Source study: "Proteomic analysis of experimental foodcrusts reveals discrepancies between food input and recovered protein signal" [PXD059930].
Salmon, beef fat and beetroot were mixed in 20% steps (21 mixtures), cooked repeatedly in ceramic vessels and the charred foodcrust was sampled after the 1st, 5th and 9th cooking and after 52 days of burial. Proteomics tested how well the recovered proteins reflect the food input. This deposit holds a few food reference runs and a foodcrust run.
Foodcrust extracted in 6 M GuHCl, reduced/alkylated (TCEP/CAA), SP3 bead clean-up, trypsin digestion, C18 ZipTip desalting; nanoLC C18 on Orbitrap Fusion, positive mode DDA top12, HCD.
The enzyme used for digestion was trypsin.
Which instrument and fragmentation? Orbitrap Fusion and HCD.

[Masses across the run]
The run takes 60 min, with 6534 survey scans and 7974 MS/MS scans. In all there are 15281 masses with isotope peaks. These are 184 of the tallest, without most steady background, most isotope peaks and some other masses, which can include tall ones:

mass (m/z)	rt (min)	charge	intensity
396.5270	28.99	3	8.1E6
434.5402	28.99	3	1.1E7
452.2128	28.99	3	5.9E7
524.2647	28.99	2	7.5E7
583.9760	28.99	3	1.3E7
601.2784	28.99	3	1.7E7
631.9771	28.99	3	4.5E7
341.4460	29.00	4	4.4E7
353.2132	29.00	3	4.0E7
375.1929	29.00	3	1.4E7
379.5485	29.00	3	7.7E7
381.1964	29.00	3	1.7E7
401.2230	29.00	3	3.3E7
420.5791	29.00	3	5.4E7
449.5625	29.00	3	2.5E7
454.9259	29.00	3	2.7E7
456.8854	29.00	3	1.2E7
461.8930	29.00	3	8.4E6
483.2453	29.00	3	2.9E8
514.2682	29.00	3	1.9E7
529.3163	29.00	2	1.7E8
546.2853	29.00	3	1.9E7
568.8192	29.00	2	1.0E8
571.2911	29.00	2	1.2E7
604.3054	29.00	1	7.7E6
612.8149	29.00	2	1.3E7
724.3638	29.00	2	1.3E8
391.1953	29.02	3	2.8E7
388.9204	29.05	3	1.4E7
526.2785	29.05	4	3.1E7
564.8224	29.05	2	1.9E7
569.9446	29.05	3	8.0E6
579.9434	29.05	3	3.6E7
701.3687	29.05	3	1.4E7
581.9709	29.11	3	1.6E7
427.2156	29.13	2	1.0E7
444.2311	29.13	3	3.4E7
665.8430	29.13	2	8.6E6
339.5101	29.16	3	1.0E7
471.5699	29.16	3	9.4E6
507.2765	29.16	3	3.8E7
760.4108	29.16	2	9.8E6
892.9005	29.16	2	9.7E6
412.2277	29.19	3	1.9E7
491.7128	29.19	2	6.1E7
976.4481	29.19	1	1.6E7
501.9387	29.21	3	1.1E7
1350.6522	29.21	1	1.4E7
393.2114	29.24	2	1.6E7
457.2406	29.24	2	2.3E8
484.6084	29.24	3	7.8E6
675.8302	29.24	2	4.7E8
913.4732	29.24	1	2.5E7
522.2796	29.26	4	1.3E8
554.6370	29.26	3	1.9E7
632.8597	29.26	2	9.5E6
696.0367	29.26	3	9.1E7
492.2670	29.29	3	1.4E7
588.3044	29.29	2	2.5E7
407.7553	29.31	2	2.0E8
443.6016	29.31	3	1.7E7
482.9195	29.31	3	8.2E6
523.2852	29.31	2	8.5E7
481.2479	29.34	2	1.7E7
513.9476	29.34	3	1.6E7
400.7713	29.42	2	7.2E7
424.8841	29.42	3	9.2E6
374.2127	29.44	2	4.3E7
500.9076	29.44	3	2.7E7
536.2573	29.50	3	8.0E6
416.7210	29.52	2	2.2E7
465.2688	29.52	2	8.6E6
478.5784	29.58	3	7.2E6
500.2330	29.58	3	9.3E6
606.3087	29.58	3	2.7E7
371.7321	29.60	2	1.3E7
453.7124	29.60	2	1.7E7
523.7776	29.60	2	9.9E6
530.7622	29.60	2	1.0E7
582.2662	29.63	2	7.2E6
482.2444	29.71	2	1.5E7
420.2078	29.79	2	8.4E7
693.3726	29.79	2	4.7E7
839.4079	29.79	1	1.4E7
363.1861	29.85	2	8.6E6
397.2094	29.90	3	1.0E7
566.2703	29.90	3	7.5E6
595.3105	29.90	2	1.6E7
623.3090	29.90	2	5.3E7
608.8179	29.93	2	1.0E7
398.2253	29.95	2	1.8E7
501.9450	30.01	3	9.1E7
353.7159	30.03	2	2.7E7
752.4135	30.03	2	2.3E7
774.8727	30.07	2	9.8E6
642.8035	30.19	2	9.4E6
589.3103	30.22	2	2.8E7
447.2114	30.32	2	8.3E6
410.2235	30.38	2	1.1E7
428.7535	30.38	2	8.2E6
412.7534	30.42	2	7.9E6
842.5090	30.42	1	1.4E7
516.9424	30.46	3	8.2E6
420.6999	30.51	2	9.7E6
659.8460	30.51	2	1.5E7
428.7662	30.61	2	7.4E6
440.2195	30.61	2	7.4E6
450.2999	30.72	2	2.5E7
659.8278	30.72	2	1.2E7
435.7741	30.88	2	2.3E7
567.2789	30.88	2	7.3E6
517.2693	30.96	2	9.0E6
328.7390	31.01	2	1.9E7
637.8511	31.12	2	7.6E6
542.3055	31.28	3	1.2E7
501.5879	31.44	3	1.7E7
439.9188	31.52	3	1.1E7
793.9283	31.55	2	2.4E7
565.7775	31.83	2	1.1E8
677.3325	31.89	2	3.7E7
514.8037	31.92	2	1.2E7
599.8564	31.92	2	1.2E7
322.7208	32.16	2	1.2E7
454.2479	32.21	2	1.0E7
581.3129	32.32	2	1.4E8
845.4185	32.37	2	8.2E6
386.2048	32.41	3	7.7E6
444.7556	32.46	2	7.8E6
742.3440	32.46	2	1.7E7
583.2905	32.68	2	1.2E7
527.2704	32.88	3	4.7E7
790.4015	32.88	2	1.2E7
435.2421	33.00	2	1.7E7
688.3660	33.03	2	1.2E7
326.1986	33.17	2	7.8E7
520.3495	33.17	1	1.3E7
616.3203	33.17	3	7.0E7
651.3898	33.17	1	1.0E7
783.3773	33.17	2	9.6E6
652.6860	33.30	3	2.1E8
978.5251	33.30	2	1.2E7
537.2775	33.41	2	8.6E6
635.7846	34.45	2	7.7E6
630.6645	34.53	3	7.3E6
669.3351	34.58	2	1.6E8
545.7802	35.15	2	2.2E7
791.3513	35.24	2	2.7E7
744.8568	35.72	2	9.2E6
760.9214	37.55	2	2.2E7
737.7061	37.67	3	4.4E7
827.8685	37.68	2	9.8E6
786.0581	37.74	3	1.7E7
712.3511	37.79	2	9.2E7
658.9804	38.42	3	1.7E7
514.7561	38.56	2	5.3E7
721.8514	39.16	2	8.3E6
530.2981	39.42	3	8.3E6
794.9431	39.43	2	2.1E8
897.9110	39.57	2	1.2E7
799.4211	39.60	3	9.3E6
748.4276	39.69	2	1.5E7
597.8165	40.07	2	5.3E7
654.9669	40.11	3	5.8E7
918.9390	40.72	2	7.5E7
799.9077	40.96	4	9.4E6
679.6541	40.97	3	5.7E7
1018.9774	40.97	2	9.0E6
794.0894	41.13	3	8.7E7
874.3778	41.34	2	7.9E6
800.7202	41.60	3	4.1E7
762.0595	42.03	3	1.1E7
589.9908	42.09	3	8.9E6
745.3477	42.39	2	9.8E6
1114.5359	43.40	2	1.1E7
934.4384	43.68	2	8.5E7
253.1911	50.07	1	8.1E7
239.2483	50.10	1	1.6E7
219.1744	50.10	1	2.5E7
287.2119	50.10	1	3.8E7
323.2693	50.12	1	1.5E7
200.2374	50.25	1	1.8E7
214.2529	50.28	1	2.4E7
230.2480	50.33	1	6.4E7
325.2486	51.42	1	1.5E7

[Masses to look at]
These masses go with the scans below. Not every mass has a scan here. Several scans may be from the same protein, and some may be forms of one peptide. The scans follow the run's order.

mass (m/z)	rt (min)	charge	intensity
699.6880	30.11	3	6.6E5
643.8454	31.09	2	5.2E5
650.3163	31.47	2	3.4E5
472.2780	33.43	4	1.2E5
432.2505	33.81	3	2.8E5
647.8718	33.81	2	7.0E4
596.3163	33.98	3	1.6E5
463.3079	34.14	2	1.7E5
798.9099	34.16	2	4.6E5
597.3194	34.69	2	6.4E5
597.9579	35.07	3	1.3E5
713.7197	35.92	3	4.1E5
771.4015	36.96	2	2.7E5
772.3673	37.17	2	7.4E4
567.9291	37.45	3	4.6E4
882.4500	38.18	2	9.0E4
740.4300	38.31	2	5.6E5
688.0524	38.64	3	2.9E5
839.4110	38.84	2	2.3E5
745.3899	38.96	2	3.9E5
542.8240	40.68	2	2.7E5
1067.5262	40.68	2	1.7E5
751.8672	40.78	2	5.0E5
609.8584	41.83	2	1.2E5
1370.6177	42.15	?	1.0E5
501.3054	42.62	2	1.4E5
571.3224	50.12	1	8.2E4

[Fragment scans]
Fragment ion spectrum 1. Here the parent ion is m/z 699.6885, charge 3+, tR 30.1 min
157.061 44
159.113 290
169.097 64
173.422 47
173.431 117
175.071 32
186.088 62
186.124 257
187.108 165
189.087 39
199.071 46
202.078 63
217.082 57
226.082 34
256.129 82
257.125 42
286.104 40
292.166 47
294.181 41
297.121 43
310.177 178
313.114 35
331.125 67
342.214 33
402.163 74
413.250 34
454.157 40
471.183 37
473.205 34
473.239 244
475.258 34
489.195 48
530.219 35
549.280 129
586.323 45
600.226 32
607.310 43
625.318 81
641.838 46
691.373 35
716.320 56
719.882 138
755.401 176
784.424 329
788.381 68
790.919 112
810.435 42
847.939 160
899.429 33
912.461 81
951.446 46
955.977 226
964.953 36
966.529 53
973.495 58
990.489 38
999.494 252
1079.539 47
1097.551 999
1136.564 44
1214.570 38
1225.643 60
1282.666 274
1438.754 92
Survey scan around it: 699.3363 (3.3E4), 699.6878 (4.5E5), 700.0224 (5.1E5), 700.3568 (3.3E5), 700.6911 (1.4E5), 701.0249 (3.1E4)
Leading candidate: VSSENAAGVGKPSEPTIYYK - confident
Source protein: Titin isoform X1 (ttn.2, A0A1S3PNJ9, Salmo salar)
Matched peaks: internal SS-H2O (157.061) | a2 (159.113) | b2-H2O (169.097) | internal SS (175.071) | internal NA (186.088) | internal GK (186.124) | b2 (187.108) | internal SE-CO (189.087) | internal SE-H2O (199.071) | internal SE (217.082) | b3-H2O (256.129) | internal NAA (257.125) | y2-H2O (292.166) | y2 (310.177) | internal SEN-H2O (313.114) | internal SEN (331.125) | internal GVGK (342.214) | internal SENA (402.163) | y3 (473.239) | internal PTIY (475.258) | b12^2 (549.280) | y4 (586.323) | internal PSEPTI (625.318) | y11^2 (641.838) | y12^2 (691.373) | b8 (716.320) | y13^2 (719.882) | y14^2 (755.401) | y6 (784.424) | y15^2 (790.919) | y16^2 (847.939) | y17^2 (912.461) | y18^2 (955.977) | y19-H2O^2 (990.489) | y19^2 (999.494) | b12-H2O (1079.539) | b12 (1097.551) | y10 (1225.643) | y11 (1282.666) | y13 (1438.754)

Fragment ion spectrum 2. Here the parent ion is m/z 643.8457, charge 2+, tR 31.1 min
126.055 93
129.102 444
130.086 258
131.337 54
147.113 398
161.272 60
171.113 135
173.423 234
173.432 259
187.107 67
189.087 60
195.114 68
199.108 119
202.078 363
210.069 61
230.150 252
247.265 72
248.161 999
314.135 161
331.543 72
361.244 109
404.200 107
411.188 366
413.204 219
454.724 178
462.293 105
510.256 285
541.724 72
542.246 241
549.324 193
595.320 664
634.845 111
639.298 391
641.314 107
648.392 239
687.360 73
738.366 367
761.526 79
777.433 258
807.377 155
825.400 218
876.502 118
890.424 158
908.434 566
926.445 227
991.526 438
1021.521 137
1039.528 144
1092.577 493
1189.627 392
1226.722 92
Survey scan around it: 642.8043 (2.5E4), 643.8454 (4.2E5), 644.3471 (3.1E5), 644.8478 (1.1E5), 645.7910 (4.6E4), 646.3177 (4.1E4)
Leading candidate: PPTDVEVSTITK - confident
Source protein: Titin isoform X1 (ttn.2, A0A1S3PNJ9, Salmo salar)
Matched peaks: y1-H2O (129.102) | y1-NH3 (130.086) | y1 (147.113) | internal PT-CO (171.113) | internal VS (187.107) | internal ST (189.087) | b2 (195.114) | internal PT (199.108) | y2-H2O (230.150) | y2 (248.161) | internal PTD (314.135) | y3 (361.244) | b4 (411.188) | internal PTDV (413.204) | y4 (462.293) | b5 (510.256) | internal PTDVE (542.246) | y5 (549.324) | y11^2 (595.320) | precursor-H2O^2 (634.845) | b6 (639.298) | internal PTDVEV (641.314) | y6 (648.392) | b7 (738.366) | y7 (777.433) | b8 (825.400) | y8 (876.502) | b9-H2O (908.434) | b9 (926.445) | y9 (991.526) | b10-H2O (1021.521) | b10 (1039.528) | y10 (1092.577) | y11 (1189.627)

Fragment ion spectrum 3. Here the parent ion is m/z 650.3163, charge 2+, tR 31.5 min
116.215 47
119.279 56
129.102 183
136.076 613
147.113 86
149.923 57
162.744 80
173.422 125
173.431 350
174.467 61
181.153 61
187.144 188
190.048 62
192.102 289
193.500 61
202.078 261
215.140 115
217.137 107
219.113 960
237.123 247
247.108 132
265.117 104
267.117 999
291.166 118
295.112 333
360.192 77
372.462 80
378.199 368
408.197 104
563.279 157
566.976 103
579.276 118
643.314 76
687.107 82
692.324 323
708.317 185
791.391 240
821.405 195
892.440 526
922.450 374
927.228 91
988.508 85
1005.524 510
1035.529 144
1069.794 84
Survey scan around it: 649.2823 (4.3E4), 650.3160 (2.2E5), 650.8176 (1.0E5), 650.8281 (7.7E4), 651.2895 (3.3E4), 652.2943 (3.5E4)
Leading candidate: YMLTVENASGSK - confident
Source protein: Titin isoform X1 (ttn.2, A0A1S3PNJ9, Salmo salar)
Matched peaks: y1-H2O (129.102) | Imm-Y (136.076) | y1 (147.113) | internal LT-CO (187.144) | internal LT (215.140) | a2 (267.117) | y3 (291.166) | b2 (295.112) | y4-H2O (360.192) | y4 (378.199) | b3 (408.197) | y6 (563.279) | y7 (692.324) | y8 (791.391) | y9 (892.440) | y10-NH3 (988.508) | y10 (1005.524)

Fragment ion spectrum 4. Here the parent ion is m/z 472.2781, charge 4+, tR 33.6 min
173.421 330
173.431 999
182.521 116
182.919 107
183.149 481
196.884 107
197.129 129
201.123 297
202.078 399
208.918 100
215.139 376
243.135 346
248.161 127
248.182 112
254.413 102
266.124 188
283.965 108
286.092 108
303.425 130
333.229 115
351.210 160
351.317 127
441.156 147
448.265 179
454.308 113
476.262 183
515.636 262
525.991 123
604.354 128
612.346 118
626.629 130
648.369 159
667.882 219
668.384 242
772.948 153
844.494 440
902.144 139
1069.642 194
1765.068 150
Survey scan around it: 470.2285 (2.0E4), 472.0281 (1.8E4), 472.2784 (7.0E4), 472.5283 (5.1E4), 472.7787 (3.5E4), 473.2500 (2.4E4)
Leading candidate: IEVPIAGHPKPVITWTK - fairly confident
Source protein: Titin isoform X1 (ttn.2, A0A1S3PNJ9, Salmo salar)
Matched peaks: a2 (215.139) | b2 (243.135) | y2 (248.161) | internal AGH (266.124) | internal PIAGH (476.262) | y14^3 (515.636) | y5 (648.369) | y12^2 (667.882) | y12^2 13C (668.384) | y14^2 (772.948) | y7 (844.494) | y9 (1069.642)

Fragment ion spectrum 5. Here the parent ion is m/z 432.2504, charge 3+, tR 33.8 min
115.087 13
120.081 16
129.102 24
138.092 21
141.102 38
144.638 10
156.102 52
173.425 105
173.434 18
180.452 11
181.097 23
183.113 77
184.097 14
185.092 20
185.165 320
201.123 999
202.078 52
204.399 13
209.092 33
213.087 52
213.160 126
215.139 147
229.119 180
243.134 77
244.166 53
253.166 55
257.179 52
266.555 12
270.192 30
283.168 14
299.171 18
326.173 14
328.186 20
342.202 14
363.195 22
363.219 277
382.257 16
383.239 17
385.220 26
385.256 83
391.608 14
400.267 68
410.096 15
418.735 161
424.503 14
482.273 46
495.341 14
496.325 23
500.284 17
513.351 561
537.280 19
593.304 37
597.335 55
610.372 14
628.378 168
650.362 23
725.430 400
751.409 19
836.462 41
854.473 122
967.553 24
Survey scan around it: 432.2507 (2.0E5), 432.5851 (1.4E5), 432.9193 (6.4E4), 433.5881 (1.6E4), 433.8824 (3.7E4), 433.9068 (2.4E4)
Leading candidate: DLVIEPDIRPK - confident
Source protein: Titin isoform X1 (ttn.2, A0A1S3PNJ9, Salmo salar)
Matched peaks: y1-H2O (129.102) | internal PD-CO (185.092) | internal LV-CO (185.165) | a2 (201.123) | internal PD (213.087) | internal LV (213.160) | internal IE-CO (215.139) | b2 (229.119) | internal IE (243.134) | y2 (244.166) | y4^2 (257.179) | internal IR (270.192) | internal PDI (326.173) | b3 (328.186) | internal VIE (342.202) | y6^2 (363.219) | y3-H2O (382.257) | y3-NH3 (383.239) | internal DIR (385.220) | y3 (400.267) | y7-H2O^2 (418.735) | internal PDIR (482.273) | y4-H2O (495.341) | y4-NH3 (496.325) | y4 (513.351) | y5-H2O (610.372) | y5 (628.378) | y6 (725.430) | y7-H2O (836.462) | y7 (854.473) | y8 (967.553)

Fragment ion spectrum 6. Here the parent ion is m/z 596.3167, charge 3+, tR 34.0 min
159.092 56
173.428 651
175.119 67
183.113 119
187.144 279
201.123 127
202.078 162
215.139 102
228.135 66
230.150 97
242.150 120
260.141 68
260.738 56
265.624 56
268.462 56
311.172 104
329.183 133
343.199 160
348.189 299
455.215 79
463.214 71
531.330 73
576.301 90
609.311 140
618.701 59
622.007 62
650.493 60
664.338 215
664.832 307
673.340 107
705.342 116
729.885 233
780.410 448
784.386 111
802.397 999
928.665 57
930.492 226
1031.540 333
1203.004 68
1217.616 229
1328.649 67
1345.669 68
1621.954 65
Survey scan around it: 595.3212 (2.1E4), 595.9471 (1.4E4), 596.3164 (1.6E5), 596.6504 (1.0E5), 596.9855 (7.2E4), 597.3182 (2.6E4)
Leading candidate: GAVTLQWTKPELDGGSK - confident
Source protein: Titin isoform X1 (ttn.2, A0A1S3PNJ9, Salmo salar)
Matched peaks: Imm-W (159.092) | internal VT-H2O (183.113) | internal TL-CO (187.144) | internal VT (201.123) | internal TL (215.139) | b3 (228.135) | internal TK (230.150) | internal LQ (242.150) | b4-H2O (311.172) | b4 (329.183) | internal TLQ (343.199) | y4 (348.189) | internal PELD (455.215) | y5 (463.214) | y6 (576.301) | y11^2 (609.311) | y12-H2O^2 (664.338) | y12-NH3^2 (664.832) | y12^2 (673.340) | y7 (705.342) | y13^2 (729.885) | y14^2 (780.410) | y8-H2O (784.386) | y8 (802.397) | y9 (930.492) | y10 (1031.540) | y11 (1217.616) | y12-NH3 (1328.649) | y12 (1345.669)

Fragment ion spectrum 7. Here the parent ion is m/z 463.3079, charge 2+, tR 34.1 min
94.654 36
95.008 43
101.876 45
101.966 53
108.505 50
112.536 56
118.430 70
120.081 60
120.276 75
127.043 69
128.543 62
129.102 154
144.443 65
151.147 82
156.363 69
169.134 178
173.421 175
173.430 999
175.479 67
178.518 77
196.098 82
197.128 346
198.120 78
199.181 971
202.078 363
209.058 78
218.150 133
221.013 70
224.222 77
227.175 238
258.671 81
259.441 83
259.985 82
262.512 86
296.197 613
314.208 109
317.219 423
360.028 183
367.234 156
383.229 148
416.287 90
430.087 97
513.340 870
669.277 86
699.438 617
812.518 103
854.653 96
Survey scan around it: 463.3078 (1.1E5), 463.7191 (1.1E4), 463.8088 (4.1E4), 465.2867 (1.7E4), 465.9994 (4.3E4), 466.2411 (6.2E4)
Leading candidate: LLSVPVVAK - confident
Source protein: Titin isoform X1 (ttn.2, A0A1S3PNJ9, Salmo salar)
Matched peaks: y1-H2O (129.102) | internal VP-CO (169.134) | internal VP (197.128) | a2 (199.181) | y2 (218.150) | b2 (227.175) | b3-H2O (296.197) | b3 (314.208) | y3 (317.219) | internal PVVA (367.234) | internal SVPV (383.229) | y4 (416.287) | y5 (513.340) | y7 (699.438) | y8 (812.518)

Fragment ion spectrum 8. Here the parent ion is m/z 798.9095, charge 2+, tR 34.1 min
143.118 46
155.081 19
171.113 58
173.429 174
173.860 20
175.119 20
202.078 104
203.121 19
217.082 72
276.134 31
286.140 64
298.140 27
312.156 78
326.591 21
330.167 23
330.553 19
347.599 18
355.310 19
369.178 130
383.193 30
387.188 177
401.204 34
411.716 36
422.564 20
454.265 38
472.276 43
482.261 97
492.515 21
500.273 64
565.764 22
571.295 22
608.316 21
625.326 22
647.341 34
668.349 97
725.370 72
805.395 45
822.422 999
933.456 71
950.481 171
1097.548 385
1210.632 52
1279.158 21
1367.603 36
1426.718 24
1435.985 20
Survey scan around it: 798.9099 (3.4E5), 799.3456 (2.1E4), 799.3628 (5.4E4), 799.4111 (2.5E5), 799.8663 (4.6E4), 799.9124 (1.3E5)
Leading candidate: AVDTIFQPGPPGNQR - confident
Source protein: Titin isoform X1 (ttn.2, A0A1S3PNJ9, Salmo salar)
Matched peaks: a2 (143.118) | internal PG (155.081) | b2 (171.113) | y1 (175.119) | internal DT (217.082) | internal FQ (276.134) | b3 (286.140) | internal DTI-H2O (312.156) | internal DTI (330.167) | b4-H2O (369.178) | b4 (387.188) | y8^2 (411.716) | a5 (472.276) | b5-H2O (482.261) | b5 (500.273) | y5 (571.295) | b6 (647.341) | y6 (668.349) | y7 (725.370) | y8-NH3 (805.395) | y8 (822.422) | y9-NH3 (933.456) | y9 (950.481) | y10 (1097.548) | y11 (1210.632) | y13 (1426.718)

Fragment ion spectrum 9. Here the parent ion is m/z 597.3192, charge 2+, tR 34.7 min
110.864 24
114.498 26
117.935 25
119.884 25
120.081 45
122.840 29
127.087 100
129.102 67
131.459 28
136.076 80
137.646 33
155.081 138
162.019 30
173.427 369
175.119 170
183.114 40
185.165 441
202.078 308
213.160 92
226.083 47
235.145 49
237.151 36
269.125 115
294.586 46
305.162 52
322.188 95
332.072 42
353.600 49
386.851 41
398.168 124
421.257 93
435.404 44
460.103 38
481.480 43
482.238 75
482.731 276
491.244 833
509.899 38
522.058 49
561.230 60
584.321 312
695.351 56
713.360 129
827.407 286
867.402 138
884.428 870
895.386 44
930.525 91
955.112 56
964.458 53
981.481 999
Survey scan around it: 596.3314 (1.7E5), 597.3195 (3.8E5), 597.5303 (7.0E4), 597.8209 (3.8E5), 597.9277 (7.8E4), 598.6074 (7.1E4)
Leading candidate: LVPGNEYVFR - confident
Source protein: Titin isoform X1 (ttn.2, A0A1S3PNJ9, Salmo salar)
Matched peaks: Imm-F (120.081) | internal PG-CO (127.087) | Imm-Y (136.076) | internal PG (155.081) | y1 (175.119) | a2 (185.165) | b2 (213.160) | internal PGN (269.125) | y2-NH3 (305.162) | y2 (322.188) | internal PGNE (398.168) | y3 (421.257) | y8-H2O^2 (482.238) | y8-NH3^2 (482.731) | y8^2 (491.244) | internal PGNEY (561.230) | y4 (584.321) | y5-H2O (695.351) | y5 (713.360) | y6 (827.407) | y7-NH3 (867.402) | y7 (884.428) | y8-NH3 (964.458) | y8 (981.481)

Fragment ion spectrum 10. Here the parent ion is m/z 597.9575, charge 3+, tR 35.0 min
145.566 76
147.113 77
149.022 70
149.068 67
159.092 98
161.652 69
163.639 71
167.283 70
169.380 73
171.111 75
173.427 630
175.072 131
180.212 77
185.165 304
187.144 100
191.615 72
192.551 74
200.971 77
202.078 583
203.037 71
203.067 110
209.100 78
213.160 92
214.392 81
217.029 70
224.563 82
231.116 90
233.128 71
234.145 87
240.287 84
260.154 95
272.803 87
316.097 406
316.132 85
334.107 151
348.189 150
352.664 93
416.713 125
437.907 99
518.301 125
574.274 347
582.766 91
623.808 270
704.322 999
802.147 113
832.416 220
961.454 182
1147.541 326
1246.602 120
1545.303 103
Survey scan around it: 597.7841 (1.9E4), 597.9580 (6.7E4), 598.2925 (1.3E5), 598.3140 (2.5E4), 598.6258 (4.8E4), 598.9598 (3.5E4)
Leading candidate: DSMVIVWEKPGSDGGSK - confident
Source protein: Titin isoform X1 (ttn.2, A0A1S3PNJ9, Salmo salar)
Matched peaks: y1 (147.113) | Imm-W (159.092) | a2 (175.072) | internal VI-CO (185.165) | b2 (203.067) | internal VI (213.160) | internal MV (231.116) | y2 (234.145) | b3-H2O (316.097) | internal WE (316.132) | b3 (334.107) | y4 (348.189) | y8^2 (352.664) | y9^2 (416.713) | y11^2 (574.274) | y12^2 (623.808) | y8 (704.322) | y9 (832.416) | y10 (961.454) | y11 (1147.541) | y12 (1246.602)

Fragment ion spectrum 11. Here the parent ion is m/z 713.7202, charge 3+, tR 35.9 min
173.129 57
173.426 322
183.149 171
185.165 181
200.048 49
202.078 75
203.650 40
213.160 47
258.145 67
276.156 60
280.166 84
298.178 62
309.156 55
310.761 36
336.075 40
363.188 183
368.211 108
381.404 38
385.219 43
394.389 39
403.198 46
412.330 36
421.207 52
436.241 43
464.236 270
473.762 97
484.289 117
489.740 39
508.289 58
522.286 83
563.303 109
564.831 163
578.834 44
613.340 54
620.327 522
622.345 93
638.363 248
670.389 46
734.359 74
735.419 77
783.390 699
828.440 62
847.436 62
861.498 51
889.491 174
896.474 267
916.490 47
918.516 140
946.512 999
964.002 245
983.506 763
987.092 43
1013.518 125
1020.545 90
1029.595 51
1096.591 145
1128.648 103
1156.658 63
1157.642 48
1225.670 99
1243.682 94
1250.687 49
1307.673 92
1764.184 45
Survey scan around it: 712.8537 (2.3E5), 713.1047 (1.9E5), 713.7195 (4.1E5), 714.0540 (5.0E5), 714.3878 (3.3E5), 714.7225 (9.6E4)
Leading candidate: VLDRPGPPGGPISIYGVTSEK - confident
Source protein: Titin isoform X1 (ttn.2, A0A1S3PNJ9, Salmo salar)
Matched peaks: a2 (185.165) | b2 (213.160) | y2-H2O (258.145) | y2 (276.156) | internal PIS-H2O (280.166) | internal PIS (298.178) | internal GPPG (309.156) | y3 (363.188) | b7^2 (368.211) | internal LDR (385.219) | internal SIYG (421.207) | b9-H2O^2 (436.241) | y4 (464.236) | b10^2 (473.762) | b4 (484.289) | b11^2 (522.286) | y5 (563.303) | b12^2 (578.834) | b13-H2O^2 (613.340) | y6 (620.327) | b13^2 (622.345) | b6 (638.363) | b7 (735.419) | y7 (783.390) | y17^2 (828.440) | a9 (861.498) | b9 (889.491) | y8 (896.474) | a10 (918.516) | b10 (946.512) | y19^2 (964.002) | y9 (983.506) | y20^2 (1020.545) | y10 (1096.591) | a12 (1128.648) | b12 (1156.658) | b13-H2O (1225.670) | b13 (1243.682)

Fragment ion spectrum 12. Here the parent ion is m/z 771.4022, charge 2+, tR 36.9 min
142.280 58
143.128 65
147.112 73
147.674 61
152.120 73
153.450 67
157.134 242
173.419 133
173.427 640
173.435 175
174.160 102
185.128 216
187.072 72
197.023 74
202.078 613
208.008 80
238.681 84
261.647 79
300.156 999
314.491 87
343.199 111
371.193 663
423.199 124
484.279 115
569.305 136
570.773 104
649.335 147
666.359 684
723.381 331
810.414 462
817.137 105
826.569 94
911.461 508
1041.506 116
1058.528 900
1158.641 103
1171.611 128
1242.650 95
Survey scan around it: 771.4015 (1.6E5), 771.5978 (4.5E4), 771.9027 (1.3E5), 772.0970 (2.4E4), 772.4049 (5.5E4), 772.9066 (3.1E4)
Leading candidate: ALDAIFTSGPPNNPK - confident
Source protein: Titin isoform X1 (ttn.2, A0A1S3PNJ9, Salmo salar)
Matched peaks: y1 (147.112) | a2 (157.134) | b2 (185.128) | internal DA (187.072) | b3 (300.156) | a4 (343.199) | b4 (371.193) | internal PPNN (423.199) | b5 (484.279) | y5 (569.305) | y6-NH3 (649.335) | y6 (666.359) | y7 (723.381) | y8 (810.414) | y9 (911.461) | y10-NH3 (1041.506) | y10 (1058.528) | y11 (1171.611) | y12 (1242.650)

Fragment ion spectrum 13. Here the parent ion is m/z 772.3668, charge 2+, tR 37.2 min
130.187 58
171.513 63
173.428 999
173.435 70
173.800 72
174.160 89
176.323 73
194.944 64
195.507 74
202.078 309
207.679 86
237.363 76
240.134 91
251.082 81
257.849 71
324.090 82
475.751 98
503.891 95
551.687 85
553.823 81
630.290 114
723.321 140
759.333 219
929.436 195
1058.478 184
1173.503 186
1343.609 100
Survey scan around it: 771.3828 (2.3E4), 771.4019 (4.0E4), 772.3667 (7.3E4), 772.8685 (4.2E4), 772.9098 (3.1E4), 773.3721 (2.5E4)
Leading candidate: LSGLDEGIEYEYR - confident
Source protein: Titin isoform X1 (ttn.2, A0A1S3PNJ9, Salmo salar)
Matched peaks: b3-H2O (240.134) | y4 (630.290) | y5 (759.333) | y7 (929.436) | y8 (1058.478) | y9 (1173.503) | y11 (1343.609)

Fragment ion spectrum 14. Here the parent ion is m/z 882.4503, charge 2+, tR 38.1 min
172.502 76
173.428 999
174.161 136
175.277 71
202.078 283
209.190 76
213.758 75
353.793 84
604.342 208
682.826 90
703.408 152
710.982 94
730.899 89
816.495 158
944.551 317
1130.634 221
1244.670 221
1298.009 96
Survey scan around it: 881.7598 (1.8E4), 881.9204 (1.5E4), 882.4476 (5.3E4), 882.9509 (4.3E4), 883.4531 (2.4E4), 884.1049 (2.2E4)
Leading candidate: ETSTTNWQIVSATVAR - fairly confident
Source protein: Titin isoform X1 (ttn.2, A0A1S3PNJ9, Salmo salar)
Matched peaks: y6 (604.342) | y7 (703.408) | y8 (816.495) | y9 (944.551) | y10 (1130.634) | y11 (1244.670)

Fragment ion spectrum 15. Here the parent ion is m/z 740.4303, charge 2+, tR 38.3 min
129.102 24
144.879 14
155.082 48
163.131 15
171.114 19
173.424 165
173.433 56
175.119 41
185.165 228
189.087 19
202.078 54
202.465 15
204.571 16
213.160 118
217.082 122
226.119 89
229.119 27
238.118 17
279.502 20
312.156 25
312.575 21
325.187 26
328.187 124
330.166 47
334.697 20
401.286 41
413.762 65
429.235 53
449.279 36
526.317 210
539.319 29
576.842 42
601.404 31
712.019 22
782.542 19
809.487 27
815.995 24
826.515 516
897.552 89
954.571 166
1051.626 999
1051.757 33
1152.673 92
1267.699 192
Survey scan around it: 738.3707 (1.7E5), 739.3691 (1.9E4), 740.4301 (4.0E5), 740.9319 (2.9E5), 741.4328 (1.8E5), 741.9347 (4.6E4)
Leading candidate: VLDTPGAPQSLIIR - confident
Source protein: Titin isoform X1 (ttn.2, A0A1S3PNJ9, Salmo salar)
Matched peaks: internal PG (155.082) | y1 (175.119) | a2 (185.165) | internal DT-CO (189.087) | b2 (213.160) | internal DT (217.082) | internal PQ (226.119) | internal LD (229.119) | internal LDT-H2O (312.156) | b3 (328.187) | internal LDT (330.166) | y3 (401.286) | y7^2 (413.762) | b4 (429.235) | y8^2 (449.279) | y10^2 (526.317) | internal PQSLI (539.319) | y11^2 (576.842) | y5 (601.404) | y7-NH3 (809.487) | y7 (826.515) | y8 (897.552) | y9 (954.571) | y10 (1051.626) | y11 (1152.673) | y12 (1267.699)

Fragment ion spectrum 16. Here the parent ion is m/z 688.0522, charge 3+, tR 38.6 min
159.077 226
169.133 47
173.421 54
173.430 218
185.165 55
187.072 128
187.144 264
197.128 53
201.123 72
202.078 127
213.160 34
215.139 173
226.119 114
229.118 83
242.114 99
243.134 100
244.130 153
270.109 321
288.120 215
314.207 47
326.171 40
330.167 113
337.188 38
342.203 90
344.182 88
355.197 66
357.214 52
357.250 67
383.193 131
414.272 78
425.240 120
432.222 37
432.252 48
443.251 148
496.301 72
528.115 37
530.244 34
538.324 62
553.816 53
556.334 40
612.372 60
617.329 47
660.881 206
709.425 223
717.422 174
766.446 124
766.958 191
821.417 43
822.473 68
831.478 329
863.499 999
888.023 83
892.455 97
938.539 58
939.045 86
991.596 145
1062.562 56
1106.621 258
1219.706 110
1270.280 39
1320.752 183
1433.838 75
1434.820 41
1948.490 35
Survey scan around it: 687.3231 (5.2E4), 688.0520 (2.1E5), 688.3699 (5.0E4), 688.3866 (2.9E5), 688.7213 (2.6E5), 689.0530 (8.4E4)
Leading candidate: DATIEVITLDKPGPPTGPIK - confident
Source protein: Titin isoform X1 (ttn.2, A0A1S3PNJ9, Salmo salar)
Matched peaks: a2 (159.077) | internal VI-CO (185.165) | b2 (187.072) | internal TI-CO (187.144) | internal TI-H2O (197.128) | internal EV-CO (201.123) | internal VI (213.160) | internal TI (215.139) | internal EV (229.118) | internal IE (243.134) | internal DK (244.130) | b3-H2O (270.109) | b3 (288.120) | internal VIT (314.207) | internal TIE-H2O (326.171) | internal TLD (330.167) | internal IEV (342.203) | internal TIE (344.182) | internal LDK (357.214) | y3 (357.250) | b4-H2O (383.193) | y4 (414.272) | y9^2 (432.252) | internal TIEV (443.251) | y10^2 (496.301) | b5 (530.244) | y11^2 (553.816) | y6 (612.372) | y13^2 (660.881) | y7 (709.425) | y14^2 (717.422) | y8 (766.446) | y15^2 (766.958) | y16-H2O^2 (822.473) | y16^2 (831.478) | y9 (863.499) | y17^2 (888.023) | y18^2 (938.539) | y18^2 13C (939.045) | y10 (991.596) | y11 (1106.621) | y12 (1219.706) | y13 (1320.752) | y14 (1433.838)

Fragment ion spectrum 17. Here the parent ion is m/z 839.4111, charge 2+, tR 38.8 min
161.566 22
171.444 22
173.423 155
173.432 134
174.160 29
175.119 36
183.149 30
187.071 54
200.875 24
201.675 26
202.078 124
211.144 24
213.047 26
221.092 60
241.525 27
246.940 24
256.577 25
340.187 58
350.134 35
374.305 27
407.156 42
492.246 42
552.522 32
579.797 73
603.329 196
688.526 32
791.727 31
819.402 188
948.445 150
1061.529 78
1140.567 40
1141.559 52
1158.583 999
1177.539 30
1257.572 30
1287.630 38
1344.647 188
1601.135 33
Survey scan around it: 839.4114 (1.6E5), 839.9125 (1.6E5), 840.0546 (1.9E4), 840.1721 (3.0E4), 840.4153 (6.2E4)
Leading candidate: YGIGEPLESEPMISR - confident
Source protein: Titin isoform X1 (ttn.2, A0A1S3PNJ9, Salmo salar)
Matched peaks: y1 (175.119) | internal PL-CO (183.149) | internal GE (187.071) | internal PL (211.144) | b2 (221.092) | internal EPL (340.187) | y10^2 (579.797) | y5 (603.329) | y7 (819.402) | y8 (948.445) | y9 (1061.529) | y10-H2O (1140.567) | y10-NH3 (1141.559) | y10 (1158.583) | y11 (1287.630) | y12 (1344.647)

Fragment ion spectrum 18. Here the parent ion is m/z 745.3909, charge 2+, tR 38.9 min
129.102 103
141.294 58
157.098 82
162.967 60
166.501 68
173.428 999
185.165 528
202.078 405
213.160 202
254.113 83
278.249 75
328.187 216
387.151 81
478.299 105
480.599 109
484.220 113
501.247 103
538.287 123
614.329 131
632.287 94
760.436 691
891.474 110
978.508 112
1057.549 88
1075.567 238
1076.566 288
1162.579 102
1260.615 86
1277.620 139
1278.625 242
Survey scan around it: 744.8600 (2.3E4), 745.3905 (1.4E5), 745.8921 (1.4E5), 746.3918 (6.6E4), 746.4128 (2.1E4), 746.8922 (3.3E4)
Leading candidate: VLDSPSMPANFAIK - confident
Source protein: Titin isoform X1 (ttn.2, A0A1S3PNJ9, Salmo salar)
Matched peaks: y1-H2O (129.102) | a2 (185.165) | b2 (213.160) | b3 (328.187) | internal DSPS (387.151) | y4 (478.299) | internal PSMPA (484.220) | internal PANFA (501.247) | y10^2 (538.287) | internal PANFAI (614.329) | y7 (760.436) | y8 (891.474) | y9 (978.508) | y10-H2O (1057.549) | y10 (1075.567) | y10 13C (1076.566) | y12 (1277.620)

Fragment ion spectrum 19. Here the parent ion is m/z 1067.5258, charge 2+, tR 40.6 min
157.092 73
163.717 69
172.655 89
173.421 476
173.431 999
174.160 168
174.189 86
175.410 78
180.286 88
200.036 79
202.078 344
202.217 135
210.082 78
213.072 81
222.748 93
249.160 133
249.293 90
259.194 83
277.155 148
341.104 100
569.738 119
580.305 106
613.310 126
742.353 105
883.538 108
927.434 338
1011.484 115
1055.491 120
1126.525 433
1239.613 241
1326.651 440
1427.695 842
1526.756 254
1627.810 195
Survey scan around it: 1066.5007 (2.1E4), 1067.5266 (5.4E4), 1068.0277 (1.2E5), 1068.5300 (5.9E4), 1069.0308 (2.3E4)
Leading candidate: YLETTVTSLAQGQEYQFR - confident
Source protein: Titin isoform X1 (ttn.2, A0A1S3PNJ9, Salmo salar)
Matched peaks: a2 (249.160) | b2 (277.155) | y4 (613.310) | y5 (742.353) | y7 (927.434) | y8 (1055.491) | y9 (1126.525) | y10 (1239.613) | y11 (1326.651) | y12 (1427.695) | y13 (1526.756) | y14 (1627.810)

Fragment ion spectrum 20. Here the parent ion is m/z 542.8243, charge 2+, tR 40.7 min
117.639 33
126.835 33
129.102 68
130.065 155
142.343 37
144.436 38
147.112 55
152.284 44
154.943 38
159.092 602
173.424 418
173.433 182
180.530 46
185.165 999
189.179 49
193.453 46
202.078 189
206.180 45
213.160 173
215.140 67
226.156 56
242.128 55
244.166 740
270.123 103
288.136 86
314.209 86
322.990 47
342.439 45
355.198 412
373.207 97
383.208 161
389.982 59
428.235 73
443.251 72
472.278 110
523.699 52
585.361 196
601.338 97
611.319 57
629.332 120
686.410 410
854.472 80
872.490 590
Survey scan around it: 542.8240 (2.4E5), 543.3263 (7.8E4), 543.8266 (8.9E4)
Leading candidate: LVWTLVEPK - confident
Source protein: Titin isoform X1 (ttn.2, A0A1S3PNJ9, Salmo salar)
Matched peaks: y1-H2O (129.102) | y1 (147.112) | Imm-W (159.092) | a2 (185.165) | b2 (213.160) | internal TL (215.140) | y2-H2O (226.156) | y2 (244.166) | internal WT-H2O (270.123) | internal WT (288.136) | internal TLV (314.209) | y3-H2O (355.198) | y3 (373.207) | y7-NH3^2 (428.235) | internal TLVE (443.251) | y4 (472.278) | y5 (585.361) | y6 (686.410) | y7-H2O (854.472) | y7 (872.490)

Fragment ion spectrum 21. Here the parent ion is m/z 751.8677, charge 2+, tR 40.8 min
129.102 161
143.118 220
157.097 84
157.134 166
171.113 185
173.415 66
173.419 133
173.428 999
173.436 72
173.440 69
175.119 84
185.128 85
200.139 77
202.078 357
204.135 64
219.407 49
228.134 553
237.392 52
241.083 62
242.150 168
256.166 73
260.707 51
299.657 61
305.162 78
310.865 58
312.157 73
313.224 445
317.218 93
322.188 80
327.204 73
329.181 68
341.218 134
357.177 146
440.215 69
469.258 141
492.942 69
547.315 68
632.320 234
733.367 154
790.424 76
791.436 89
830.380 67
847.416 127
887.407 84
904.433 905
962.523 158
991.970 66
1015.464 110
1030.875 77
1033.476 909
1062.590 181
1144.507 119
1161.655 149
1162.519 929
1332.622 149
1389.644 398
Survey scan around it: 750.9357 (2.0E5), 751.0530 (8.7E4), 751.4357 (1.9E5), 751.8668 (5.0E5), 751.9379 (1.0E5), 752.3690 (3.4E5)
Leading candidate: IGGLEEGNTYFFR - confident
Source protein: Titin isoform X1 (ttn.2, A0A1S3PNJ9, Salmo salar)
Matched peaks: a2 (143.118) | b2 (171.113) | y1 (175.119) | a3 (200.139) | b3 (228.134) | y2-NH3 (305.162) | a4 (313.224) | y2 (322.188) | b4 (341.218) | internal GGLE (357.177) | y3 (469.258) | y4 (632.320) | y5 (733.367) | y6-NH3 (830.380) | y6 (847.416) | y7-NH3 (887.407) | y7 (904.433) | y8-H2O (1015.464) | y8 (1033.476) | y9-H2O (1144.507) | y9 (1162.519) | y11 (1332.622) | y12 (1389.644)

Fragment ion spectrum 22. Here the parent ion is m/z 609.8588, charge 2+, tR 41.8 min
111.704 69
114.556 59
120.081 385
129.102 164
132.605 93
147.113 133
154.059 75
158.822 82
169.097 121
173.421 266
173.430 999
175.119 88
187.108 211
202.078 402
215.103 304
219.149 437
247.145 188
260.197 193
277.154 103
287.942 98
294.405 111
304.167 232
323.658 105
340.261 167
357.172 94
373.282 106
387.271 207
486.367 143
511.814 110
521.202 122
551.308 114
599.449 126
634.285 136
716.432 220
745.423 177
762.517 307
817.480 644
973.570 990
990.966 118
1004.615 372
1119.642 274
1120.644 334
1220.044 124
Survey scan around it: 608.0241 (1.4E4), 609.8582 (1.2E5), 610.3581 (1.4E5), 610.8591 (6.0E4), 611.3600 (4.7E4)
Leading candidate: VDGGQYILLLK - confident
Source protein: Titin isoform X1 (ttn.2, A0A1S3PNJ9, Salmo salar)
Matched peaks: y1-H2O (129.102) | y1 (147.113) | a2 (187.108) | b2 (215.103) | y2 (260.197) | internal ILL (340.261) | y3 (373.282) | y4 (486.367) | y5 (599.449) | y6 (762.517) | y9 (1004.615) | y10 (1119.642) | y10 13C (1120.644)

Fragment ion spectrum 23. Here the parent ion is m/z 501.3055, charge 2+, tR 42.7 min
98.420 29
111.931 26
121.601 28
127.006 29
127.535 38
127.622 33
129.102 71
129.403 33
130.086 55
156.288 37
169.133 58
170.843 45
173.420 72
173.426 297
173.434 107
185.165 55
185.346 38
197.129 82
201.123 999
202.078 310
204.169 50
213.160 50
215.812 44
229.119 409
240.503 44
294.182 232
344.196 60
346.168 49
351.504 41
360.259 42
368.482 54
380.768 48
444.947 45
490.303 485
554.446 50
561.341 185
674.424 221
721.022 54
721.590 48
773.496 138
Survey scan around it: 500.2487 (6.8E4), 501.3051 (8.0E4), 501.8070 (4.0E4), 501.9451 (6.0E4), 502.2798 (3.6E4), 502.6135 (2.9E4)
Leading candidate: DLVIAPVFK - fairly confident
Source protein: Titin isoform X1 (ttn.2, A0A1S3PNJ9, Salmo salar)
Matched peaks: y1-H2O (129.102) | y1-NH3 (130.086) | internal PV-CO (169.133) | internal LV-CO (185.165) | internal PV (197.129) | a2 (201.123) | internal LV (213.160) | b2 (229.119) | y2 (294.182) | internal PVF (344.196) | y4 (490.303) | y5 (561.341) | y6 (674.424) | y7 (773.496)

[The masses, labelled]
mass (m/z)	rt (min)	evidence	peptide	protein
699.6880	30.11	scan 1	VSSENAAGVGKPSEPTIYYK	ttn.2
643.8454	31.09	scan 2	PPTDVEVSTITK	ttn.2
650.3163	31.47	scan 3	YMLTVENASGSK	ttn.2
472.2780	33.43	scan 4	IEVPIAGHPKPVITWTK	ttn.2
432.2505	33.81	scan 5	DLVIEPDIRPK	ttn.2
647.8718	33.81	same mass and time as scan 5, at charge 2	DLVIEPDIRPK	ttn.2
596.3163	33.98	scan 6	GAVTLQWTKPELDGGSK	ttn.2
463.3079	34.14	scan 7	LLSVPVVAK	ttn.2
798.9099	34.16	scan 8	AVDTIFQPGPPGNQR	ttn.2
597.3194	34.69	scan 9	LVPGNEYVFR	ttn.2
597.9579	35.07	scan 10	DSMVIVWEKPGSDGGSK	ttn.2
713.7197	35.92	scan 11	VLDRPGPPGGPISIYGVTSEK	ttn.2
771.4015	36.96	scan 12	ALDAIFTSGPPNNPK	ttn.2
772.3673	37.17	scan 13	LSGLDEGIEYEYR	ttn.2
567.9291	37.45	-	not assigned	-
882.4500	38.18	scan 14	ETSTTNWQIVSATVAR	ttn.2
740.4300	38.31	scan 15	VLDTPGAPQSLIIR	ttn.2
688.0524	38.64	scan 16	DATIEVITLDKPGPPTGPIK	ttn.2
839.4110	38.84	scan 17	YGIGEPLESEPMISR	ttn.2
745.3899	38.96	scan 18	VLDSPSMPANFAIK	ttn.2
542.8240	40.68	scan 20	LVWTLVEPK	ttn.2
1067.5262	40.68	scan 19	YLETTVTSLAQGQEYQFR	ttn.2
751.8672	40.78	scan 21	IGGLEEGNTYFFR	ttn.2
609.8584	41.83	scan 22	VDGGQYILLLK	ttn.2
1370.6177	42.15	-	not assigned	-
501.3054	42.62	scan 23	DLVIAPVFK	ttn.2
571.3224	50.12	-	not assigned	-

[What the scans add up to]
- Scans 1, 2, 3, 4, 5, 6, 7, 8, 9, 10, 11, 12, 13, 14, 15, 16, 17, 18, 19, 20, 21, 22 and 23: 23 peptides of Titin isoform X1 (ttn.2, A0A1S3PNJ9, Salmo salar). These scans cover residues 20195-20209, 20375-20386, 20394-20407, 20458-20470, 20580-20597, 20728-20743, 20801-20817, 20848-20860, 20899-20915, 21055-21065, 21079-21099, 21128-21136, 21147-21156, 21163-21177, 21185-21196, 21257-21291, 21476-21489, 21630-21647, 21670-21680, 21694-21710 and 21757-21776 of its 31676 residues.